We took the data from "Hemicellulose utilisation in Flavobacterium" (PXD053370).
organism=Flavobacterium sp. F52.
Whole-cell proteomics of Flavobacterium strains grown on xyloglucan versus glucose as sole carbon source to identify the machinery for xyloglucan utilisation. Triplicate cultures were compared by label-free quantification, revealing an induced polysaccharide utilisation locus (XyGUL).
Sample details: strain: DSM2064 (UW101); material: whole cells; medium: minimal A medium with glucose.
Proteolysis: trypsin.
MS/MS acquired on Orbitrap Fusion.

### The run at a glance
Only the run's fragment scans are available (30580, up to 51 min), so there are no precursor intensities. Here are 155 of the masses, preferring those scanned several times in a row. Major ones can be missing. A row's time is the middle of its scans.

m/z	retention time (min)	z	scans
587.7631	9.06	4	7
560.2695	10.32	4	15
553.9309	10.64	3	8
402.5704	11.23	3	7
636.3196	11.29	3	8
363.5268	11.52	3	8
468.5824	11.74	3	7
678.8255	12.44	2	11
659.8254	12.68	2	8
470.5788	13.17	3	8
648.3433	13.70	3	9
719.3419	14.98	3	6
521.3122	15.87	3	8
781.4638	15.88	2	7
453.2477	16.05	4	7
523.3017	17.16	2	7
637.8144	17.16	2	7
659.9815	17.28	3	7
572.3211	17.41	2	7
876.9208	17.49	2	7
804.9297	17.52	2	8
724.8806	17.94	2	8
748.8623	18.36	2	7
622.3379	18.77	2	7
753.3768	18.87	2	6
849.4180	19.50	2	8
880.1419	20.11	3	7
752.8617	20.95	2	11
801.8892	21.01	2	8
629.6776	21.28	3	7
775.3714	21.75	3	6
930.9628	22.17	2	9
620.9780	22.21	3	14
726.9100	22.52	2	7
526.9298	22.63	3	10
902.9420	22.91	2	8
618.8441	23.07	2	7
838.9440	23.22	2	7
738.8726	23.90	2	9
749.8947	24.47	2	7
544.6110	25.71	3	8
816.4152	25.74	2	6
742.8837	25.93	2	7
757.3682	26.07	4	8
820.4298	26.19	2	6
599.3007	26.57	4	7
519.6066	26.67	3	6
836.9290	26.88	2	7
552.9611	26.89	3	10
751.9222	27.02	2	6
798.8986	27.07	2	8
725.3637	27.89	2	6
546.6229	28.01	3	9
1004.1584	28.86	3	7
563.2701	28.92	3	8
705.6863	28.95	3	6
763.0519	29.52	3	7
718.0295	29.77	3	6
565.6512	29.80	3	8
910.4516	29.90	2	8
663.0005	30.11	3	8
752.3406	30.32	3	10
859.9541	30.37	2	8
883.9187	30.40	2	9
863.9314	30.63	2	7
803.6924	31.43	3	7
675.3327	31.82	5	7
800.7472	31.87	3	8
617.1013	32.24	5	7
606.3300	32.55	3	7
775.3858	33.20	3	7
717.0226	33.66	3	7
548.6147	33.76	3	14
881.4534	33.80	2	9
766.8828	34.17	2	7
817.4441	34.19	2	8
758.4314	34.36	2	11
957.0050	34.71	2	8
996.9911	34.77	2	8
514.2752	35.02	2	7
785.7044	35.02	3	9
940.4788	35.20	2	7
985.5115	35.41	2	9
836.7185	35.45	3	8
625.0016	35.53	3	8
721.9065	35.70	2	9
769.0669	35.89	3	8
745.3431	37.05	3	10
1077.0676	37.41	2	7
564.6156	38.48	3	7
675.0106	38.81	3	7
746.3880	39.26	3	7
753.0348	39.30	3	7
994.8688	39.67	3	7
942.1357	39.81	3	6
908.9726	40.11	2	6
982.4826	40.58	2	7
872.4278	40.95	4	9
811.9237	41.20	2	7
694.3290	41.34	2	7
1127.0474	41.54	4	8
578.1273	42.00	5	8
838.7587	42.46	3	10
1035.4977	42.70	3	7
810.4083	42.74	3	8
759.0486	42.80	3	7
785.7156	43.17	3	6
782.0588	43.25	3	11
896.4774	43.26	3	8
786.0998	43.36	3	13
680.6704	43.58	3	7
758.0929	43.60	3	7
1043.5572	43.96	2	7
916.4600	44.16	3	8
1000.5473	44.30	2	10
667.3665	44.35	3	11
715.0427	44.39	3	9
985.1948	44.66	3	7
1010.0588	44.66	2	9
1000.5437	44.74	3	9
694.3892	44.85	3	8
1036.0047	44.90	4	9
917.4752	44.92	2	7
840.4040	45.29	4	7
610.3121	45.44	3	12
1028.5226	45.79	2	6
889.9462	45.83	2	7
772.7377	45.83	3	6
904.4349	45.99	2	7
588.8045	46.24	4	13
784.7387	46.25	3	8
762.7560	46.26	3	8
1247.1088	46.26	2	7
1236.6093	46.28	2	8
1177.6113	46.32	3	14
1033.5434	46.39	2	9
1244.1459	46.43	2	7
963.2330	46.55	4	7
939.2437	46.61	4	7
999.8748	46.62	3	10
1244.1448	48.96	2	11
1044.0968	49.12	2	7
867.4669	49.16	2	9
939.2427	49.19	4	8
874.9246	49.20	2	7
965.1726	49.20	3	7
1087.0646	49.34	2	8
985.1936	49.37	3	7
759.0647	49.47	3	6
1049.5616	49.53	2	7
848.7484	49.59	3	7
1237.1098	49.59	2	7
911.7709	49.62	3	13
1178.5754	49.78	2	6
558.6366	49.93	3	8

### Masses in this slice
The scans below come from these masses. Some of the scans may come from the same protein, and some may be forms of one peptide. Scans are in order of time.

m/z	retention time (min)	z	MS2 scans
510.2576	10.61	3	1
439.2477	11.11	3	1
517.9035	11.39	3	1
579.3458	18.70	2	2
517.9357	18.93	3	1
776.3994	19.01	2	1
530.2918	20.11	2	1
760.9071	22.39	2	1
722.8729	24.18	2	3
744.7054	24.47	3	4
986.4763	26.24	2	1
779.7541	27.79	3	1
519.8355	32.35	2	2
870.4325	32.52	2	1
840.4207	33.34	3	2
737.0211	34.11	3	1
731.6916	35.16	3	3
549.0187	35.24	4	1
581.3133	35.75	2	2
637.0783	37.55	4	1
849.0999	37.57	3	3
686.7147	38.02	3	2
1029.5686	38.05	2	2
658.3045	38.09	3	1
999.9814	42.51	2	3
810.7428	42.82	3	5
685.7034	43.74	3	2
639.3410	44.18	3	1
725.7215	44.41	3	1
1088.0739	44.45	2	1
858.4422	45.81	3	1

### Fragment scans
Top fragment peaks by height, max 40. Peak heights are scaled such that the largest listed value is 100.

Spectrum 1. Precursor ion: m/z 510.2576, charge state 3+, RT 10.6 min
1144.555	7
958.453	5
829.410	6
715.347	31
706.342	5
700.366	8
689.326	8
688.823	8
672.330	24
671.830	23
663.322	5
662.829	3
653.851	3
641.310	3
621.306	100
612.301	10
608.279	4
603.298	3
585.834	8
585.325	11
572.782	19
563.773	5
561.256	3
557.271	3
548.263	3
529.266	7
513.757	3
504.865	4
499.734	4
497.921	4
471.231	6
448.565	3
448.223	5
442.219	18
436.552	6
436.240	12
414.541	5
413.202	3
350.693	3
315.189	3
Leading candidate: VSTPSVEENKSHSK
Estimated confidence: 0.99
Assigned peaks: 700.366: y6, 350.693: y6++, 958.453: y8, 529.266: y9++, 1144.555: y10, 572.782: y10++, 621.306: y11++, 414.541: y11+++, 671.830: y12++, 448.223: y12+++, 715.347: y13++, 563.773: y10-H2O++, 612.301: y11-H2O++, 662.829: y12-H2O++, 663.322: y12-NH3++, 706.342: y13-H2O++, 413.202: int(PSVE), 672.330: y12++ isotope

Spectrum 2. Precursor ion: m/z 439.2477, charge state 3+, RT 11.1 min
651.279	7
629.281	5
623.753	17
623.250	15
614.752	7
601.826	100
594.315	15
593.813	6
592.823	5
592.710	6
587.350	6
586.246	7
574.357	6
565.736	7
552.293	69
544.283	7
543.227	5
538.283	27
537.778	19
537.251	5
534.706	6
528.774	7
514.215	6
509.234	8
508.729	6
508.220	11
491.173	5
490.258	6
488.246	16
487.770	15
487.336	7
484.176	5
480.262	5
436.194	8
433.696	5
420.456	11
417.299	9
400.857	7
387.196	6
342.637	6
Leading candidate: LVEREDSAIRK
Estimated confidence: 0.45
Lower-ranked matches: IVEREDSAIRK 0.45
Leucine and isoleucine cannot be told apart here.
Assigned peaks, assuming the first: 487.336: y4, 574.357: y5, 487.770: y8++, 552.293: y9++, 601.826: y10++, 592.823: y10-H2O++

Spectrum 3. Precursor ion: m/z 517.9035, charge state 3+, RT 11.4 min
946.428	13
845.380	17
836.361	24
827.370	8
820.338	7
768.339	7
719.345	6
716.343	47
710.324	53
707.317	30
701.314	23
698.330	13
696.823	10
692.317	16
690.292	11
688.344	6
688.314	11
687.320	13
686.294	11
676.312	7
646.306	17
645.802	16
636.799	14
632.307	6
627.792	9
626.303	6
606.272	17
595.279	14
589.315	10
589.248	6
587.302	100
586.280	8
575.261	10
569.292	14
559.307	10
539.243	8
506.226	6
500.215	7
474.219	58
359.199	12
Leading candidate: KTEDLEETKDTEN
Estimated confidence: 0.99
Assigned peaks: 606.272: y5, 707.317: y6, 836.361: y7, 474.219: b4, 587.302: b5, 716.343: b6, 845.380: b7, 946.428: b8, 595.279: b10++, 645.802: b11++, 710.324: b12++, 589.248: y5-NH3, 690.292: y6-NH3, 569.292: b5-H2O, 698.330: b6-H2O, 827.370: b7-H2O, 586.280: b10-H2O++, 636.799: b11-H2O++, 701.314: b12-H2O++, 559.307: a5, 688.344: a6, 646.306: b11++ isotope

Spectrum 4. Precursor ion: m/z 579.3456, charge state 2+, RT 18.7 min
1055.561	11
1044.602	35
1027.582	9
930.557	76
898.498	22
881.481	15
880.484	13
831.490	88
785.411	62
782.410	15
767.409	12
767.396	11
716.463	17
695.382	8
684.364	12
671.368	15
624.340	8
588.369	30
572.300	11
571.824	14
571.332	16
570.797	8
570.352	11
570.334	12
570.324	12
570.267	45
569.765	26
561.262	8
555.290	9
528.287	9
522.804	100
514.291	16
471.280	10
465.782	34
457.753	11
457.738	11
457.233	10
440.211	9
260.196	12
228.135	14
Leading candidate: INVDKNTIIK
Estimated confidence: 0.99
Assigned peaks: 260.196: y2, 588.369: y5, 716.463: y6, 831.490: y7, 930.557: y8, 465.782: y8++, 1044.602: y9, 522.804: y9++, 228.135: b2, 570.324: b5, 684.364: b6, 785.411: b7, 898.498: b8, 1027.582: y9-NH3, 514.291: y9-NH3++, 767.409: b7-H2O, 880.484: b8-H2O

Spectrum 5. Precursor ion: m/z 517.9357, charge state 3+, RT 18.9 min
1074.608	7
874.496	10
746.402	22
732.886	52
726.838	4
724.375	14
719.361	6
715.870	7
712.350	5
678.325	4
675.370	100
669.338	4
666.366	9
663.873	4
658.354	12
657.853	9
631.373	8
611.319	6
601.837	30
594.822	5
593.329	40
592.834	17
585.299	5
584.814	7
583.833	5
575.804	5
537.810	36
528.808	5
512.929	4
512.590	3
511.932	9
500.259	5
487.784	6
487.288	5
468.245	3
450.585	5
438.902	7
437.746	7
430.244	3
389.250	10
Leading candidate: SDFQTVKDLENKK
Estimated confidence: 0.99
Assigned peaks: 389.250: y3, 631.373: y5, 746.402: y6, 874.496: y7, 437.746: y7++, 487.288: y8++, 1074.608: y9, 537.810: y9++, 601.837: y10++, 675.370: y11++, 450.585: y11+++, 732.886: y12++, 528.808: y9-H2O++, 592.834: y10-H2O++, 593.329: y10-NH3++, 666.366: y11-H2O++, 724.375: y12-NH3++, 511.932: prec-H2O+++

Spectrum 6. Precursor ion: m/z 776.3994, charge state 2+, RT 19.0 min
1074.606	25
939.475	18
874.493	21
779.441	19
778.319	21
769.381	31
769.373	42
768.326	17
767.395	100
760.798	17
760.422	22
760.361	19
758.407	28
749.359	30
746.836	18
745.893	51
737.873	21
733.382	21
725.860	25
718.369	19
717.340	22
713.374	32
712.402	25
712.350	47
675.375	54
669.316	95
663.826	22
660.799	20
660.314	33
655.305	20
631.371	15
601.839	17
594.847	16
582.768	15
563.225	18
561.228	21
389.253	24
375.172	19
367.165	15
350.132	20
The same neutral mass as scan 5, in a different charge state and at about the same time. Shared peaks include that scan's y3, y5, y7, y9, y10++ and y11++.
Leading candidate: SDFQTVKDLENKK
Estimated confidence: 0.99
Assigned peaks: 389.253: y3, 631.371: y5, 874.493: y7, 1074.606: y9, 601.839: y10++, 675.375: y11++, 350.132: b3, 561.228: b5-H2O, 767.395: prec-H2O++

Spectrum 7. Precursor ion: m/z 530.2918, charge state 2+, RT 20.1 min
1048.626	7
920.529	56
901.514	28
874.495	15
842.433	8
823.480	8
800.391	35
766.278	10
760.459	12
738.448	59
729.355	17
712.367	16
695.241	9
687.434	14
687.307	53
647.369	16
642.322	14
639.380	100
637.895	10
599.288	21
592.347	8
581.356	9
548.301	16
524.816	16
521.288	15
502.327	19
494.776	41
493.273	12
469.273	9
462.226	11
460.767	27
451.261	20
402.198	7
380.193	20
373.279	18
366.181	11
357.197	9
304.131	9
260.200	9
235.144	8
Leading candidate: ASYVHELIK
Estimated confidence: 0.99
Assigned peaks: 260.200: y2, 373.279: y3, 502.327: y4, 639.380: y5, 738.448: y6, 901.514: y7, 451.261: y7++, 494.776: y8++, 687.307: b6, 800.391: b7, 304.131: b3-H2O, 521.288: prec-H2O++, 380.193: int(HEL), 493.273: int(HELI)

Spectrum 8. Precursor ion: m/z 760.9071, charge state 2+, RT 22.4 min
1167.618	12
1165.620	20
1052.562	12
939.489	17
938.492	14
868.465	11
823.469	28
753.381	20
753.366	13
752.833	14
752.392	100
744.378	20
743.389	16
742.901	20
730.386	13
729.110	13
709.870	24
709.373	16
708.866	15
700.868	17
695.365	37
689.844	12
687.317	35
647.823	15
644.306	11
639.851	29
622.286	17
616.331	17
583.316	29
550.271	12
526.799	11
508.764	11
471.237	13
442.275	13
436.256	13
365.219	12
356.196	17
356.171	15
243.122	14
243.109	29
Leading candidate: NQLNIDKTSAAFAK
Estimated confidence: 0.99
Assigned peaks: 365.219: y3, 436.256: y4, 695.365: y7, 823.469: y8, 938.492: y9, 1165.620: y11, 639.851: y12++, 243.109: b2, 356.196: b3, 583.316: b5, 752.392: prec-NH3++

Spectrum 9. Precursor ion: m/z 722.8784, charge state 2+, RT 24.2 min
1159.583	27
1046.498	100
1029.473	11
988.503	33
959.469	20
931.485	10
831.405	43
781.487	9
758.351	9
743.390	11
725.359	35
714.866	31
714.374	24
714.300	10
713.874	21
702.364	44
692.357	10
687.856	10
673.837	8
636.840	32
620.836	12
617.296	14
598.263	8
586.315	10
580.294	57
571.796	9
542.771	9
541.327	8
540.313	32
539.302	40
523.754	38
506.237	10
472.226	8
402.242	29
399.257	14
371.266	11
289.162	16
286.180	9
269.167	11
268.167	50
Leading candidate: ATLISQEYHLNR
Estimated confidence: 0.99
Assigned peaks: 289.162: y2, 402.242: y3, 539.302: y4, 702.364: y5, 831.405: y6, 959.469: y7, 1046.498: y8, 523.754: y8++, 1159.583: y9, 580.294: y9++, 636.840: y10++, 286.180: b3, 399.257: b4, 743.390: b7, 1029.473: y8-NH3, 268.167: b3-H2O, 371.266: a4, 713.874: prec-H2O++, 714.374: prec-NH3++

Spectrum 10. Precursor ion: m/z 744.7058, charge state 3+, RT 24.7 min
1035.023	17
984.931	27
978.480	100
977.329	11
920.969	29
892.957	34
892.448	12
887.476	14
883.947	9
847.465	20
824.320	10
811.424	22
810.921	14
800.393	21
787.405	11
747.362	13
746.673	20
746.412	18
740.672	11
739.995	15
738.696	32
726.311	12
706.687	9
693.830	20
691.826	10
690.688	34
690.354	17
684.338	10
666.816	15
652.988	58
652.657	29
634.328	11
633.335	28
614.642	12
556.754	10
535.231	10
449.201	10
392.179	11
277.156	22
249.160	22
Leading candidate: YLN(deam)GYEEHKHLTLSISGNR
Estimated confidence: 0.90
Assigned peaks: 633.335: y6, 746.412: y7, 847.465: y8, 810.921: y14++, 892.448: y15++, 920.969: y16++, 978.480: y17++, 652.657: y17+++, 1035.023: y18++, 690.354: y18+++, 277.156: b2, 392.179: b3, 449.201: b4, 800.393: b13++, 883.947: y15-NH3++, 249.160: a2, 738.696: prec-H2O+++, 652.988: y17+++ isotope, 690.688: y18+++ isotope, 811.424: y14++ isotope

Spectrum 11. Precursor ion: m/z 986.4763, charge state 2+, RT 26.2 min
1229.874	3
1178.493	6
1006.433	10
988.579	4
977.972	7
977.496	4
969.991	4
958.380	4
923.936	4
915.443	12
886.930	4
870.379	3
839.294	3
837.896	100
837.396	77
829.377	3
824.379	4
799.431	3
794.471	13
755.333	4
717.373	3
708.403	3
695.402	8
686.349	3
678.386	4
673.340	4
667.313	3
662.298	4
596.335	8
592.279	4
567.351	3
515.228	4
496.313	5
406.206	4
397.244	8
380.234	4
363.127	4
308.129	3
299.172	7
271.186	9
Leading candidate: AAGVPSIVVGDHNYGEGSSR
Estimated confidence: 0.99
Assigned peaks: 406.206: y4, 592.279: y6, 755.333: y7, 1006.433: y9, 1178.493: y11, 837.396: y16++, 886.930: y17++, 915.443: y18++, 299.172: b4, 596.335: b7, 695.402: b8, 794.471: b9, 977.972: prec-NH3++, 397.244: int(VPSI), 496.313: int(PSIVV), 837.896: y16++ isotope

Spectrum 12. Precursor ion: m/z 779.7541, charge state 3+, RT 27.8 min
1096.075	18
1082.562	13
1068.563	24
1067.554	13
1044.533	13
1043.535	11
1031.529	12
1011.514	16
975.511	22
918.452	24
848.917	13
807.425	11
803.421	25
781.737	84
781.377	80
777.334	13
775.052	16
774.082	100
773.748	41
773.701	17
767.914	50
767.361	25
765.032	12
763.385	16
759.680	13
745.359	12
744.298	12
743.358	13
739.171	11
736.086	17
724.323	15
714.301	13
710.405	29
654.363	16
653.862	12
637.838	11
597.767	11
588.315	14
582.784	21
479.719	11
Leading candidate: QRPREEVALQVIN(deam)GATGEALGK
Estimated confidence: 0.90
Assigned peaks: 803.421: y9, 918.452: y10, 1031.529: y11, 653.862: b11++, 710.405: b12++, 767.914: b13++, 975.511: b18++, 1067.554: b20++, 1096.075: b21++, 773.748: prec-H2O+++, 774.082: prec-NH3+++, 654.363: b11++ isotope

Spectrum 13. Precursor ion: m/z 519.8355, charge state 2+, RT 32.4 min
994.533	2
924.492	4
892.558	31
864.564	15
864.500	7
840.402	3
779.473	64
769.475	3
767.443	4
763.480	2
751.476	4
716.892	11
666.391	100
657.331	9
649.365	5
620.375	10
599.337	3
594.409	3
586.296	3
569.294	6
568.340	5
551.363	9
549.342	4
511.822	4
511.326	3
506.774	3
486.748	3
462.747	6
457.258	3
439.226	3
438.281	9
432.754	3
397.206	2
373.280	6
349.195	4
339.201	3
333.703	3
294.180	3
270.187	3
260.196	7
Leading candidate: RIPALDLIK
Estimated confidence: 0.99
Assigned peaks: 260.196: y2, 373.280: y3, 769.475: y7, 438.281: b4, 551.363: b5, 666.391: b6, 333.703: b6++, 779.473: b7, 892.558: b8, 751.476: y7-H2O, 649.365: b6-NH3, 864.564: a8, 511.326: prec-NH3++, 397.206: int(PALD), 511.822: prec-NH3++ isotope

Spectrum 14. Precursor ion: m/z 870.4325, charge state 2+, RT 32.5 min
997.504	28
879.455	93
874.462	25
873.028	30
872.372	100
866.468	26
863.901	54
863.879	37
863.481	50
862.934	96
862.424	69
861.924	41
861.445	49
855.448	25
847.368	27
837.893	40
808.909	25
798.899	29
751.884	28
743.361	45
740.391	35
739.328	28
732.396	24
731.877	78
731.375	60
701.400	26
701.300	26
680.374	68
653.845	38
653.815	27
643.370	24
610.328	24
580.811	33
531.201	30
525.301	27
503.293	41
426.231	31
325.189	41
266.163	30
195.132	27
Leading candidate: FMHDIVHELDLNTR
Estimated confidence: 0.90
Assigned peaks: 503.293: y4, 997.504: y8, 731.375: y12++, 531.201: b4, 653.845: y11-H2O++, 861.924: prec-NH3++, 731.877: y12++ isotope, 862.424: prec-NH3++ isotope

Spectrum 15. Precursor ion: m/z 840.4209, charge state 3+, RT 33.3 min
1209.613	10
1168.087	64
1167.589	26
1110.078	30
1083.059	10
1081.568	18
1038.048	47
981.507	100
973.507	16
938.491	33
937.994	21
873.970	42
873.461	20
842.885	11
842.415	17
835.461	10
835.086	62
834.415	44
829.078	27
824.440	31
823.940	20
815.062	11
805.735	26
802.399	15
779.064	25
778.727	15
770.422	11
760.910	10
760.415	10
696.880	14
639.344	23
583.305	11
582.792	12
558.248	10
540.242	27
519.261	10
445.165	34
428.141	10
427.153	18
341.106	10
Leading candidate: NADGSISEVQQLIQHEGKGPNAAR
Estimated confidence: 0.90
Assigned peaks: 770.422: y8, 582.792: y11++, 639.344: y12++, 823.940: y15++, 873.461: y16++, 937.994: y17++, 981.507: y18++, 1038.048: y19++, 1081.568: y20++, 1110.078: y21++, 1167.589: y22++, 778.727: y22+++, 445.165: b5, 558.248: b6, 341.106: b4-NH3, 427.153: b5-H2O, 428.141: b5-NH3, 540.242: b6-H2O, 802.399: b15-NH3++, 834.415: prec-H2O+++, 779.064: y22+++ isotope, 824.440: y15++ isotope, 938.491: y17++ isotope, 1168.087: y22++ isotope

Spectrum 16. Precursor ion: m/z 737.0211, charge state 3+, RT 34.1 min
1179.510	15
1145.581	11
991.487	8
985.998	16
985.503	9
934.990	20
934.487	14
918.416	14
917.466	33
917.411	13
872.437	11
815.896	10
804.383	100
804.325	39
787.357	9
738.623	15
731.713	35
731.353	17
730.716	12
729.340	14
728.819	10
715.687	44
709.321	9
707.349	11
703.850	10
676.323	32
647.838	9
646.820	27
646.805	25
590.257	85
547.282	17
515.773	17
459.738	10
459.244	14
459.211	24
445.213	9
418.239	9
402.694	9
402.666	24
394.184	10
Leading candidate: M(ox)QRDEQIFDLIQEEKDR
Estimated confidence: 0.99
Assigned peaks: 418.239: y3, 547.282: y4, 676.323: y5, 804.383: y6, 402.694: y6++, 917.466: y7, 459.244: y7++, 515.773: y8++, 1145.581: y9, 646.820: y10++, 804.325: b6, 402.666: b6++, 917.411: b7, 459.211: b7++, 1179.510: b9, 590.257: b9++, 646.805: b10++, 787.357: y6-NH3, 394.184: y6-NH3++, 715.687: prec-CH4SO+++, 731.353: prec-NH3+++, 918.416: b7 isotope

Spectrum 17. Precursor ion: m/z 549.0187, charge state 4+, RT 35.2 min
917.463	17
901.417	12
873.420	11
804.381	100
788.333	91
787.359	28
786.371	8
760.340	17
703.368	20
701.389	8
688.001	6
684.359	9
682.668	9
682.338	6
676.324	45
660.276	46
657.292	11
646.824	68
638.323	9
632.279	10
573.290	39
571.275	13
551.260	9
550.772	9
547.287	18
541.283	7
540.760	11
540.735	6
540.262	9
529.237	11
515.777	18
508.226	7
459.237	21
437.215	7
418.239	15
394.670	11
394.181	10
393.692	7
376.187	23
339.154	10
Against scan 16, this peptide measures about 16.00 Da lighter. Recurring here: scan 16's y3, y4, y5, y6, y7, y7++, y8++ and y10++. Moved by the same mass, divided by the ion's charge: scan 16's b6 to 788.333, b6++ to 394.670, b7 to 901.417.
Leading candidate: MQRDEQIFDLIQEEKDR
Estimated confidence: 0.99
Assigned peaks: 418.239: y3, 547.287: y4, 676.324: y5, 804.381: y6, 917.463: y7, 459.237: y7++, 515.777: y8++, 573.290: y9++, 646.824: y10++, 703.368: y11++, 660.276: b5, 788.333: b6, 394.670: b6++, 901.417: b7, 786.371: y6-H2O, 787.359: y6-NH3, 393.692: y6-H2O++, 394.181: y6-NH3++, 632.279: a5, 760.340: a6, 873.420: a7, 376.187: int(IFD), 529.237: int(QRDE)

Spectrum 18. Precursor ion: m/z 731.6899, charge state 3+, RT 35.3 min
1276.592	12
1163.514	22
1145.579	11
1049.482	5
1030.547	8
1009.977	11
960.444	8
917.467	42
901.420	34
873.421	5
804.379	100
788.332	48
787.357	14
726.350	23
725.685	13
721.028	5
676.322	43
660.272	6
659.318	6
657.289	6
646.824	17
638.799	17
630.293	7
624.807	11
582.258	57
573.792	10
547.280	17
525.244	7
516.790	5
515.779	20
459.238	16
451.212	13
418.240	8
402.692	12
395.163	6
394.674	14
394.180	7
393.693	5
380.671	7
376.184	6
The same neutral mass as scan 17, in a different charge state and at about the same time. Shared peaks include scan 17's y3, y4, y5, y6, y7, y7++, y8++ and y10++.
Leading candidate: MQRDEQIFDLIQEEKDR
Estimated confidence: 0.99
Assigned peaks: 418.240: y3, 547.280: y4, 676.322: y5, 804.379: y6, 402.692: y6++, 917.467: y7, 459.238: y7++, 1030.547: y8, 515.779: y8++, 1145.579: y9, 646.824: y10++, 660.272: b5, 788.332: b6, 394.674: b6++, 901.420: b7, 451.212: b7++, 1163.514: b9, 582.258: b9++, 1276.592: b10, 638.799: b10++, 1009.977: b16++, 787.357: y6-NH3, 393.693: y6-H2O++, 394.180: y6-NH3++, 630.293: b10-NH3++, 873.421: a7, 725.685: prec-H2O+++, 376.184: int(IFD)

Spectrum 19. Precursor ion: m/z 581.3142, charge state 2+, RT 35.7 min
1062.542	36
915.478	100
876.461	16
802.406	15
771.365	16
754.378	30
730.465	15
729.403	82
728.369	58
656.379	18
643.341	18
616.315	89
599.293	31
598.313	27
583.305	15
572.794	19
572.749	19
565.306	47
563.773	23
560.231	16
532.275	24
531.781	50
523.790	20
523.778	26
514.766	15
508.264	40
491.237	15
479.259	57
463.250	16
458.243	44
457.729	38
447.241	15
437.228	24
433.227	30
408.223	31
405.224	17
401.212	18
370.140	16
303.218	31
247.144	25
Leading candidate: VFWLHAFNK
Estimated confidence: 0.99
Assigned peaks: 408.223: y3, 479.259: y4, 616.315: y5, 729.403: y6, 915.478: y7, 458.243: y7++, 1062.542: y8, 531.781: y8++, 247.144: b2, 433.227: b3, 508.264: b8++, 599.293: y5-NH3, 405.224: a3, 572.794: prec-NH3++, 437.228: int(WLH)

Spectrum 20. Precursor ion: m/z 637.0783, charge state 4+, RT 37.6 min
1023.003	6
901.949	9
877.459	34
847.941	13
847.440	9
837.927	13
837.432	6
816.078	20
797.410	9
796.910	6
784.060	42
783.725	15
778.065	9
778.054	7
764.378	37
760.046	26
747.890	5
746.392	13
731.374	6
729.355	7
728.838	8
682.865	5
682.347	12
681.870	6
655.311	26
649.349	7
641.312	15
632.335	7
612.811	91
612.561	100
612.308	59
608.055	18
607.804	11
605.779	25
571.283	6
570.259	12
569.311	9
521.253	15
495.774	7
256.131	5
Leading candidate: VPASFLQEHDNAVFILDKEASSK
Estimated confidence: 0.99
Assigned peaks: 521.253: y5, 649.349: y6, 764.378: y7, 877.459: y8, 495.774: y9++, 569.311: y10++, 837.432: y15++, 901.949: y16++, 760.046: y20+++, 783.725: y21+++, 816.078: y22+++, 612.308: y22++++, 655.311: b12++, 256.131: int(PAS), 612.561: y22++++ isotope, 612.811: y22++++ 2nd isotope, 784.060: y21+++ isotope

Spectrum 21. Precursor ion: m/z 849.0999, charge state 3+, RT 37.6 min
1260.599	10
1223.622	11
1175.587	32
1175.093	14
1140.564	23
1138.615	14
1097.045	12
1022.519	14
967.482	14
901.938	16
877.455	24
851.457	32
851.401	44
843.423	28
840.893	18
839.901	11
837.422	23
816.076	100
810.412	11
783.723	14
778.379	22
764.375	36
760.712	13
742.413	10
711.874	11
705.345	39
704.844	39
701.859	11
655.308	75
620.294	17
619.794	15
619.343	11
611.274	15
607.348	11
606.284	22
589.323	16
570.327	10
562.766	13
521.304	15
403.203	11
Same neutral mass as scan 20, in a different charge state and at about the same time. The peaks in common include scan 20's b12++, y7, y8, y15++, y16++, y21+++ and y22+++.
Leading candidate: VPASFLQEHDNAVFILDKEASSK
Estimated confidence: 0.99
Assigned peaks: 764.375: y7, 877.455: y8, 837.422: y15++, 901.938: y16++, 1022.519: y18++, 1175.093: y21++, 783.723: y21+++, 1223.622: y22++, 816.076: y22+++, 562.766: b10++, 619.794: b11++, 655.308: b12++, 704.844: b13++, 778.379: b14++, 611.274: b11-NH3++, 843.423: prec-NH3+++, 620.294: b11++ isotope, 705.345: b13++ isotope, 1175.587: y21++ isotope

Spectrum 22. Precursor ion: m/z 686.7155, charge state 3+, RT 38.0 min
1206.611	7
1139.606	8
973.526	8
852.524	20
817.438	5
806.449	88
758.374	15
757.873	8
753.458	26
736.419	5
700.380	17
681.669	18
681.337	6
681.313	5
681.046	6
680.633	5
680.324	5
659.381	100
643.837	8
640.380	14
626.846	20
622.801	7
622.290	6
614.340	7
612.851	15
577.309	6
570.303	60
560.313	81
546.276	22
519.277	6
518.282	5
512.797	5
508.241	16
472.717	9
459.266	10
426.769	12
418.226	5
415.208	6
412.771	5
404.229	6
Leading candidate: IGNKVQLVGDDLFVTNVAR
Estimated confidence: 0.99
Assigned peaks: 459.266: y4, 560.313: y5, 659.381: y6, 806.449: y7, 1206.611: y11, 640.380: b6, 753.458: b7, 852.524: b8, 426.769: b8++, 512.797: b10++, 1139.606: b11, 570.303: b11++, 626.846: b12++, 700.380: b13++, 681.046: prec-NH3+++

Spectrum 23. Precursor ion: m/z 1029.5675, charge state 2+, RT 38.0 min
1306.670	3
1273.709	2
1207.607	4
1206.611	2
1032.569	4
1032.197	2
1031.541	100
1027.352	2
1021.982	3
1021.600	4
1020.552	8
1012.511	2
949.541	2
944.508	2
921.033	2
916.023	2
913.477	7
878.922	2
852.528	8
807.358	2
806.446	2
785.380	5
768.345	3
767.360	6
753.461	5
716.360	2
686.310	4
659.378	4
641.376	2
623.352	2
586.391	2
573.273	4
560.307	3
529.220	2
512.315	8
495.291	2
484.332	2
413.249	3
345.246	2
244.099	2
The same neutral mass as scan 22, at another charge and at about the same time. Shared peaks include that scan's b7, b8, y5, y6, y7 and y11.
Leading candidate: IGNKVQLVGDDLFVTNVAR
Estimated confidence: 0.90
Assigned peaks: 560.307: y5, 659.378: y6, 806.446: y7, 1206.611: y11, 944.508: y17++, 413.249: b4, 512.315: b5, 753.461: b7, 852.528: b8, 641.376: y6-H2O, 495.291: b5-NH3, 623.352: b6-NH3, 1020.552: prec-H2O++

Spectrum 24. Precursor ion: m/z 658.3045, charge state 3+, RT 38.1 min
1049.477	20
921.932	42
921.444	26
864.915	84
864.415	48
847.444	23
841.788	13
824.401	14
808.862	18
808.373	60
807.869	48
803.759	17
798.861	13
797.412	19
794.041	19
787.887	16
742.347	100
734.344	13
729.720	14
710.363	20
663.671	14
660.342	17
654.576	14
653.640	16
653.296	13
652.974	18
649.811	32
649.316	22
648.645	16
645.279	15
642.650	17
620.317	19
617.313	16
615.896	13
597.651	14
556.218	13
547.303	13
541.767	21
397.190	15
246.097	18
Leading candidate: MNLMWNTDKEYMAGLR
Estimated confidence: 0.99
Assigned peaks: 547.303: y5, 710.363: y6, 541.767: y9++, 649.316: y11++, 742.347: y12++, 807.869: y13++, 864.415: y14++, 921.444: y15++, 798.861: y13-H2O++, 808.373: y13++ isotope, 864.915: y14++ isotope

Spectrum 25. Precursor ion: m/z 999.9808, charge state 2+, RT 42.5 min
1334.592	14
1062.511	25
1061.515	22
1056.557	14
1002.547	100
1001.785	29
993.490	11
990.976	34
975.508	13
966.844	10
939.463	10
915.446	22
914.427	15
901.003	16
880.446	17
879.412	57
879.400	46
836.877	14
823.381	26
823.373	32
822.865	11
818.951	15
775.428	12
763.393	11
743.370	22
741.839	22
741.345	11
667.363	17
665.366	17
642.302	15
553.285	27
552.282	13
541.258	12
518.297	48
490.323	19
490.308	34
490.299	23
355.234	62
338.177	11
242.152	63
Leading candidate: IQIYFN(deam)SAFGNYIEYR
Estimated confidence: 0.90
Assigned peaks: 338.177: y2, 743.370: y5, 914.427: y7, 1061.515: y8, 1334.592: y11, 741.345: y12++, 822.865: y13++, 879.412: y14++, 242.152: b2, 355.234: b3, 518.297: b4, 665.366: b5, 490.299: a4, 990.976: prec-H2O++, 552.282: int(QIYF), 1062.511: y8 isotope

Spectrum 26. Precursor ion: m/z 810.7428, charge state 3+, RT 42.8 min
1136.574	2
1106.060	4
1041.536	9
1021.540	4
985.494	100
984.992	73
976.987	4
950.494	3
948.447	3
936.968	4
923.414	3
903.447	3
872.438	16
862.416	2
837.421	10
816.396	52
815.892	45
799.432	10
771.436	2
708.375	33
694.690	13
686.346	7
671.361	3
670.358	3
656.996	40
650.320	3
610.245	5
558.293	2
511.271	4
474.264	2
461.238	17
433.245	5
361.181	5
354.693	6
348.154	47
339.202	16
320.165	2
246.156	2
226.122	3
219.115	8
Leading candidate: AFELPQLPYAYDALEPHIDAR isolated at M+1
Estimated confidence: 0.90
Assigned peaks: 246.156: y2, 361.181: y3, 474.264: y4, 708.375: y6, 354.693: y6++, 837.421: y7, 950.494: y8, 1021.540: y9, 511.271: y9++, 1136.574: y10, 650.320: y11++, 815.892: y14++, 872.438: y15++, 984.992: y17++, 1041.536: y18++, 694.690: y18+++, 1106.060: y19++, 219.115: b2, 348.154: b3, 461.238: b4, 558.293: b5, 686.346: b6, 799.432: b7, 320.165: a3, 433.245: a4, 771.436: a7, 339.202: int(LPQ), 610.245: int(PYAYD), 670.358: int(PQLPYA), 671.361: int(PQLPYA) isotope, 816.396: y14++ isotope, 985.494: y17++ isotope

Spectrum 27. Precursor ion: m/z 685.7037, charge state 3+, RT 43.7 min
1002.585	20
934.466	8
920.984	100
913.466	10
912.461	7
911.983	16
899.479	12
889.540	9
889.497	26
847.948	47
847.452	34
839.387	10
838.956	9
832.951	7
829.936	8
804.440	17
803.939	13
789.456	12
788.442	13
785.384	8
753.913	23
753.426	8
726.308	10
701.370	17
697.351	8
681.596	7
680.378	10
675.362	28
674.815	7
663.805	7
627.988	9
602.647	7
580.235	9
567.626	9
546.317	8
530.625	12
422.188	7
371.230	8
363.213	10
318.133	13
Leading candidate: TIFSTFENIITIEDGVKK
Estimated confidence: 0.99
Assigned peaks: 546.317: y5, 675.362: y6, 788.442: y7, 889.497: y8, 1002.585: y9, 753.426: y13++, 803.939: y14++, 847.452: y15++, 920.984: y16++, 697.351: b6, 838.956: y15-NH3++, 911.983: y16-H2O++, 912.461: y16-NH3++, 804.440: y14++ isotope, 847.948: y15++ isotope

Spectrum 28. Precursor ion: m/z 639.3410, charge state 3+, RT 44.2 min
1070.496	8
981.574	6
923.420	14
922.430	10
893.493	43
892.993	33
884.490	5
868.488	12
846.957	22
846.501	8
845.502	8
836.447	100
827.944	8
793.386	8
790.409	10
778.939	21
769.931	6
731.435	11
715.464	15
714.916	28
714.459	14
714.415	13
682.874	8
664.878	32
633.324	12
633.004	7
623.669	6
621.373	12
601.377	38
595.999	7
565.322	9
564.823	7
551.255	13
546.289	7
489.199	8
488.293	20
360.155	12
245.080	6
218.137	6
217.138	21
Leading candidate: MLDEVSLFLHLVEDKK
Estimated confidence: 0.99
Assigned peaks: 731.435: y6, 868.488: y7, 981.574: y8, 564.823: y9++, 621.373: y10++, 664.878: y11++, 714.415: y12++, 778.939: y13++, 836.447: y14++, 892.993: y15++, 360.155: b3, 489.199: b4, 769.931: y13-H2O++, 827.944: y14-NH3++, 884.490: y15-NH3++, 217.138: a2, 565.322: y9++ isotope, 893.493: y15++ isotope
Apparently also in the isolation window: DANHLIEEFMLLANRK (3+, m/z 638.67): 488.293: y4, 551.255: b5, 601.377: y5, 714.459: y6, 793.386: b7, 845.502: y7, 922.430: b8

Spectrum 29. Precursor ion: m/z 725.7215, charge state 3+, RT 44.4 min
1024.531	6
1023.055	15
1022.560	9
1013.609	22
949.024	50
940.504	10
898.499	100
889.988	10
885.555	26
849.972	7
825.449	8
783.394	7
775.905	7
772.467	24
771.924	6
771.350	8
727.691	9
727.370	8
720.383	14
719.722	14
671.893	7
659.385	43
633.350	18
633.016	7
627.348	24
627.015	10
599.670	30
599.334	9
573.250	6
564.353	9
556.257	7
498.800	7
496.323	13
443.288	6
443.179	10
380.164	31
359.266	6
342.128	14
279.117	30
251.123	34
Leading candidate: MFTPEDITNLQLIYHLVK
Estimated confidence: 0.99
Assigned peaks: 359.266: y3, 496.323: y4, 659.385: y5, 772.467: y6, 885.555: y7, 443.288: y7++, 1013.609: y8, 849.972: y14++, 898.499: y15++, 599.334: y15+++, 949.024: y16++, 633.016: y16+++, 1022.560: y17++, 279.117: b2, 380.164: b3, 498.800: y8-NH3++, 889.988: y15-NH3++, 940.504: y16-NH3++, 251.123: a2, 719.722: prec-H2O+++, 342.128: int(PED), 443.179: int(TPED), 556.257: int(PEDIT), 1023.055: y17++ isotope

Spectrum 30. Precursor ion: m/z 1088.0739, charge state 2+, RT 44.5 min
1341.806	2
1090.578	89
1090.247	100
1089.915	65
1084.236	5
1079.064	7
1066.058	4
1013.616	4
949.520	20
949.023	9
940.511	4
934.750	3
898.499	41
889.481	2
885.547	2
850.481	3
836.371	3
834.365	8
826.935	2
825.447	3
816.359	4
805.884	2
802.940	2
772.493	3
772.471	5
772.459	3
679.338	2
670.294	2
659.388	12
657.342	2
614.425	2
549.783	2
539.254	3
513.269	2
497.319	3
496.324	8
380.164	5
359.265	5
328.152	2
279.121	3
Same neutral mass as scan 29, at another charge and at about the same time. Shared peaks include that scan's y3, y4, y5, y6, y7, y8, y15++ and y16++.
Leading candidate: MFTPEDITNLQLIYHLVK
Estimated confidence: 0.99
Assigned peaks: 359.265: y3, 496.324: y4, 659.388: y5, 772.471: y6, 885.547: y7, 1013.616: y8, 898.499: y15++, 949.023: y16++, 279.121: b2, 380.164: b3, 834.365: b7, 940.511: y16-NH3++, 816.359: b7-H2O, 1079.064: prec-H2O++, 328.152: int(TPE)

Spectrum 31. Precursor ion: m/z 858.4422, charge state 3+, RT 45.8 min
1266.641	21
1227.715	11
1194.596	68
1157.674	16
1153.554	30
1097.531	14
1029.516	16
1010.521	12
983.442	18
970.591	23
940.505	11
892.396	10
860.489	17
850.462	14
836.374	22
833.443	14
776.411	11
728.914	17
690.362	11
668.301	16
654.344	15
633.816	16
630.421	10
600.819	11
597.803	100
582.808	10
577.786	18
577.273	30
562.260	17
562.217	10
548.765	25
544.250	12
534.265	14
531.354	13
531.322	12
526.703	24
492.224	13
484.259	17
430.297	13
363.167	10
Leading candidate: TPTSSFTNFLGLIPSAYASSLDGVK
Estimated confidence: 0.90
Assigned peaks: 531.322: y5, 776.411: y8, 1010.521: y10, 1097.531: y11, 1194.596: y12, 597.803: y12++, 654.344: y13++, 836.374: b8, 983.442: b9, 1153.554: b11, 1266.641: b12, 363.167: int(FTN)

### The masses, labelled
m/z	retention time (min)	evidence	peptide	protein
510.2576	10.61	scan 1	VSTPSVEENKSHSK	-
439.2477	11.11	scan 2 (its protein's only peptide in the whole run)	LVEREDSAIRK (I or L uncertain)	U32 family peptidase (A0AA94F672) (rests on one peptide)
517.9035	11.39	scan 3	KTEDLEETKDTEN	-
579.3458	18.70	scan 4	INVDKNTIIK	-
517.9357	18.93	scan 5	SDFQTVKDLENKK	-
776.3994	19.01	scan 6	SDFQTVKDLENKK	-
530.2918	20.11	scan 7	ASYVHELIK	-
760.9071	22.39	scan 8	NQLNIDKTSAAFAK	-
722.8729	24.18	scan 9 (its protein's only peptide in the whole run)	ATLISQEYHLNR	Putative membrane protein (A0A444VWI9) (rests on one peptide)
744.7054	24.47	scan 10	YLN(deam)GYEEHKHLTLSISGNR	-
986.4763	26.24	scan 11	AAGVPSIVVGDHNYGEGSSR	acn
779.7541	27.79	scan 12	QRPREEVALQVIN(deam)GATGEALGK	-
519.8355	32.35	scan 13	RIPALDLIK	-
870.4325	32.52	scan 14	FMHDIVHELDLNTR	-
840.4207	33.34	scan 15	NADGSISEVQQLIQHEGKGPNAAR	-
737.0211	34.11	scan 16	M(ox)QRDEQIFDLIQEEKDR	-
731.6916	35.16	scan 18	MQRDEQIFDLIQEEKDR	-
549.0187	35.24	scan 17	MQRDEQIFDLIQEEKDR	-
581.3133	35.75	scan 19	VFWLHAFNK	-
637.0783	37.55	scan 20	VPASFLQEHDNAVFILDKEASSK	-
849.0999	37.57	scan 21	VPASFLQEHDNAVFILDKEASSK	-
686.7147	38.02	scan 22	IGNKVQLVGDDLFVTNVAR	-
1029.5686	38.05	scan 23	IGNKVQLVGDDLFVTNVAR	-
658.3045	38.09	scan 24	MNLMWNTDKEYMAGLR	-
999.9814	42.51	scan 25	IQIYFN(deam)SAFGNYIEYR	-
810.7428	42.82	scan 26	AFELPQLPYAYDALEPHIDAR isolated at M+1	Superoxide dismutase (A0A444W2F7)
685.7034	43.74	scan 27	TIFSTFENIITIEDGVKK	-
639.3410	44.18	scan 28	MLDEVSLFLHLVEDKK	-
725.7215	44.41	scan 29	MFTPEDITNLQLIYHLVK	Transcriptional regulator (A0A444W109)
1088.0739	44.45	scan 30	MFTPEDITNLQLIYHLVK	Transcriptional regulator (A0A444W109)
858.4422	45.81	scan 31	TPTSSFTNFLGLIPSAYASSLDGVK	-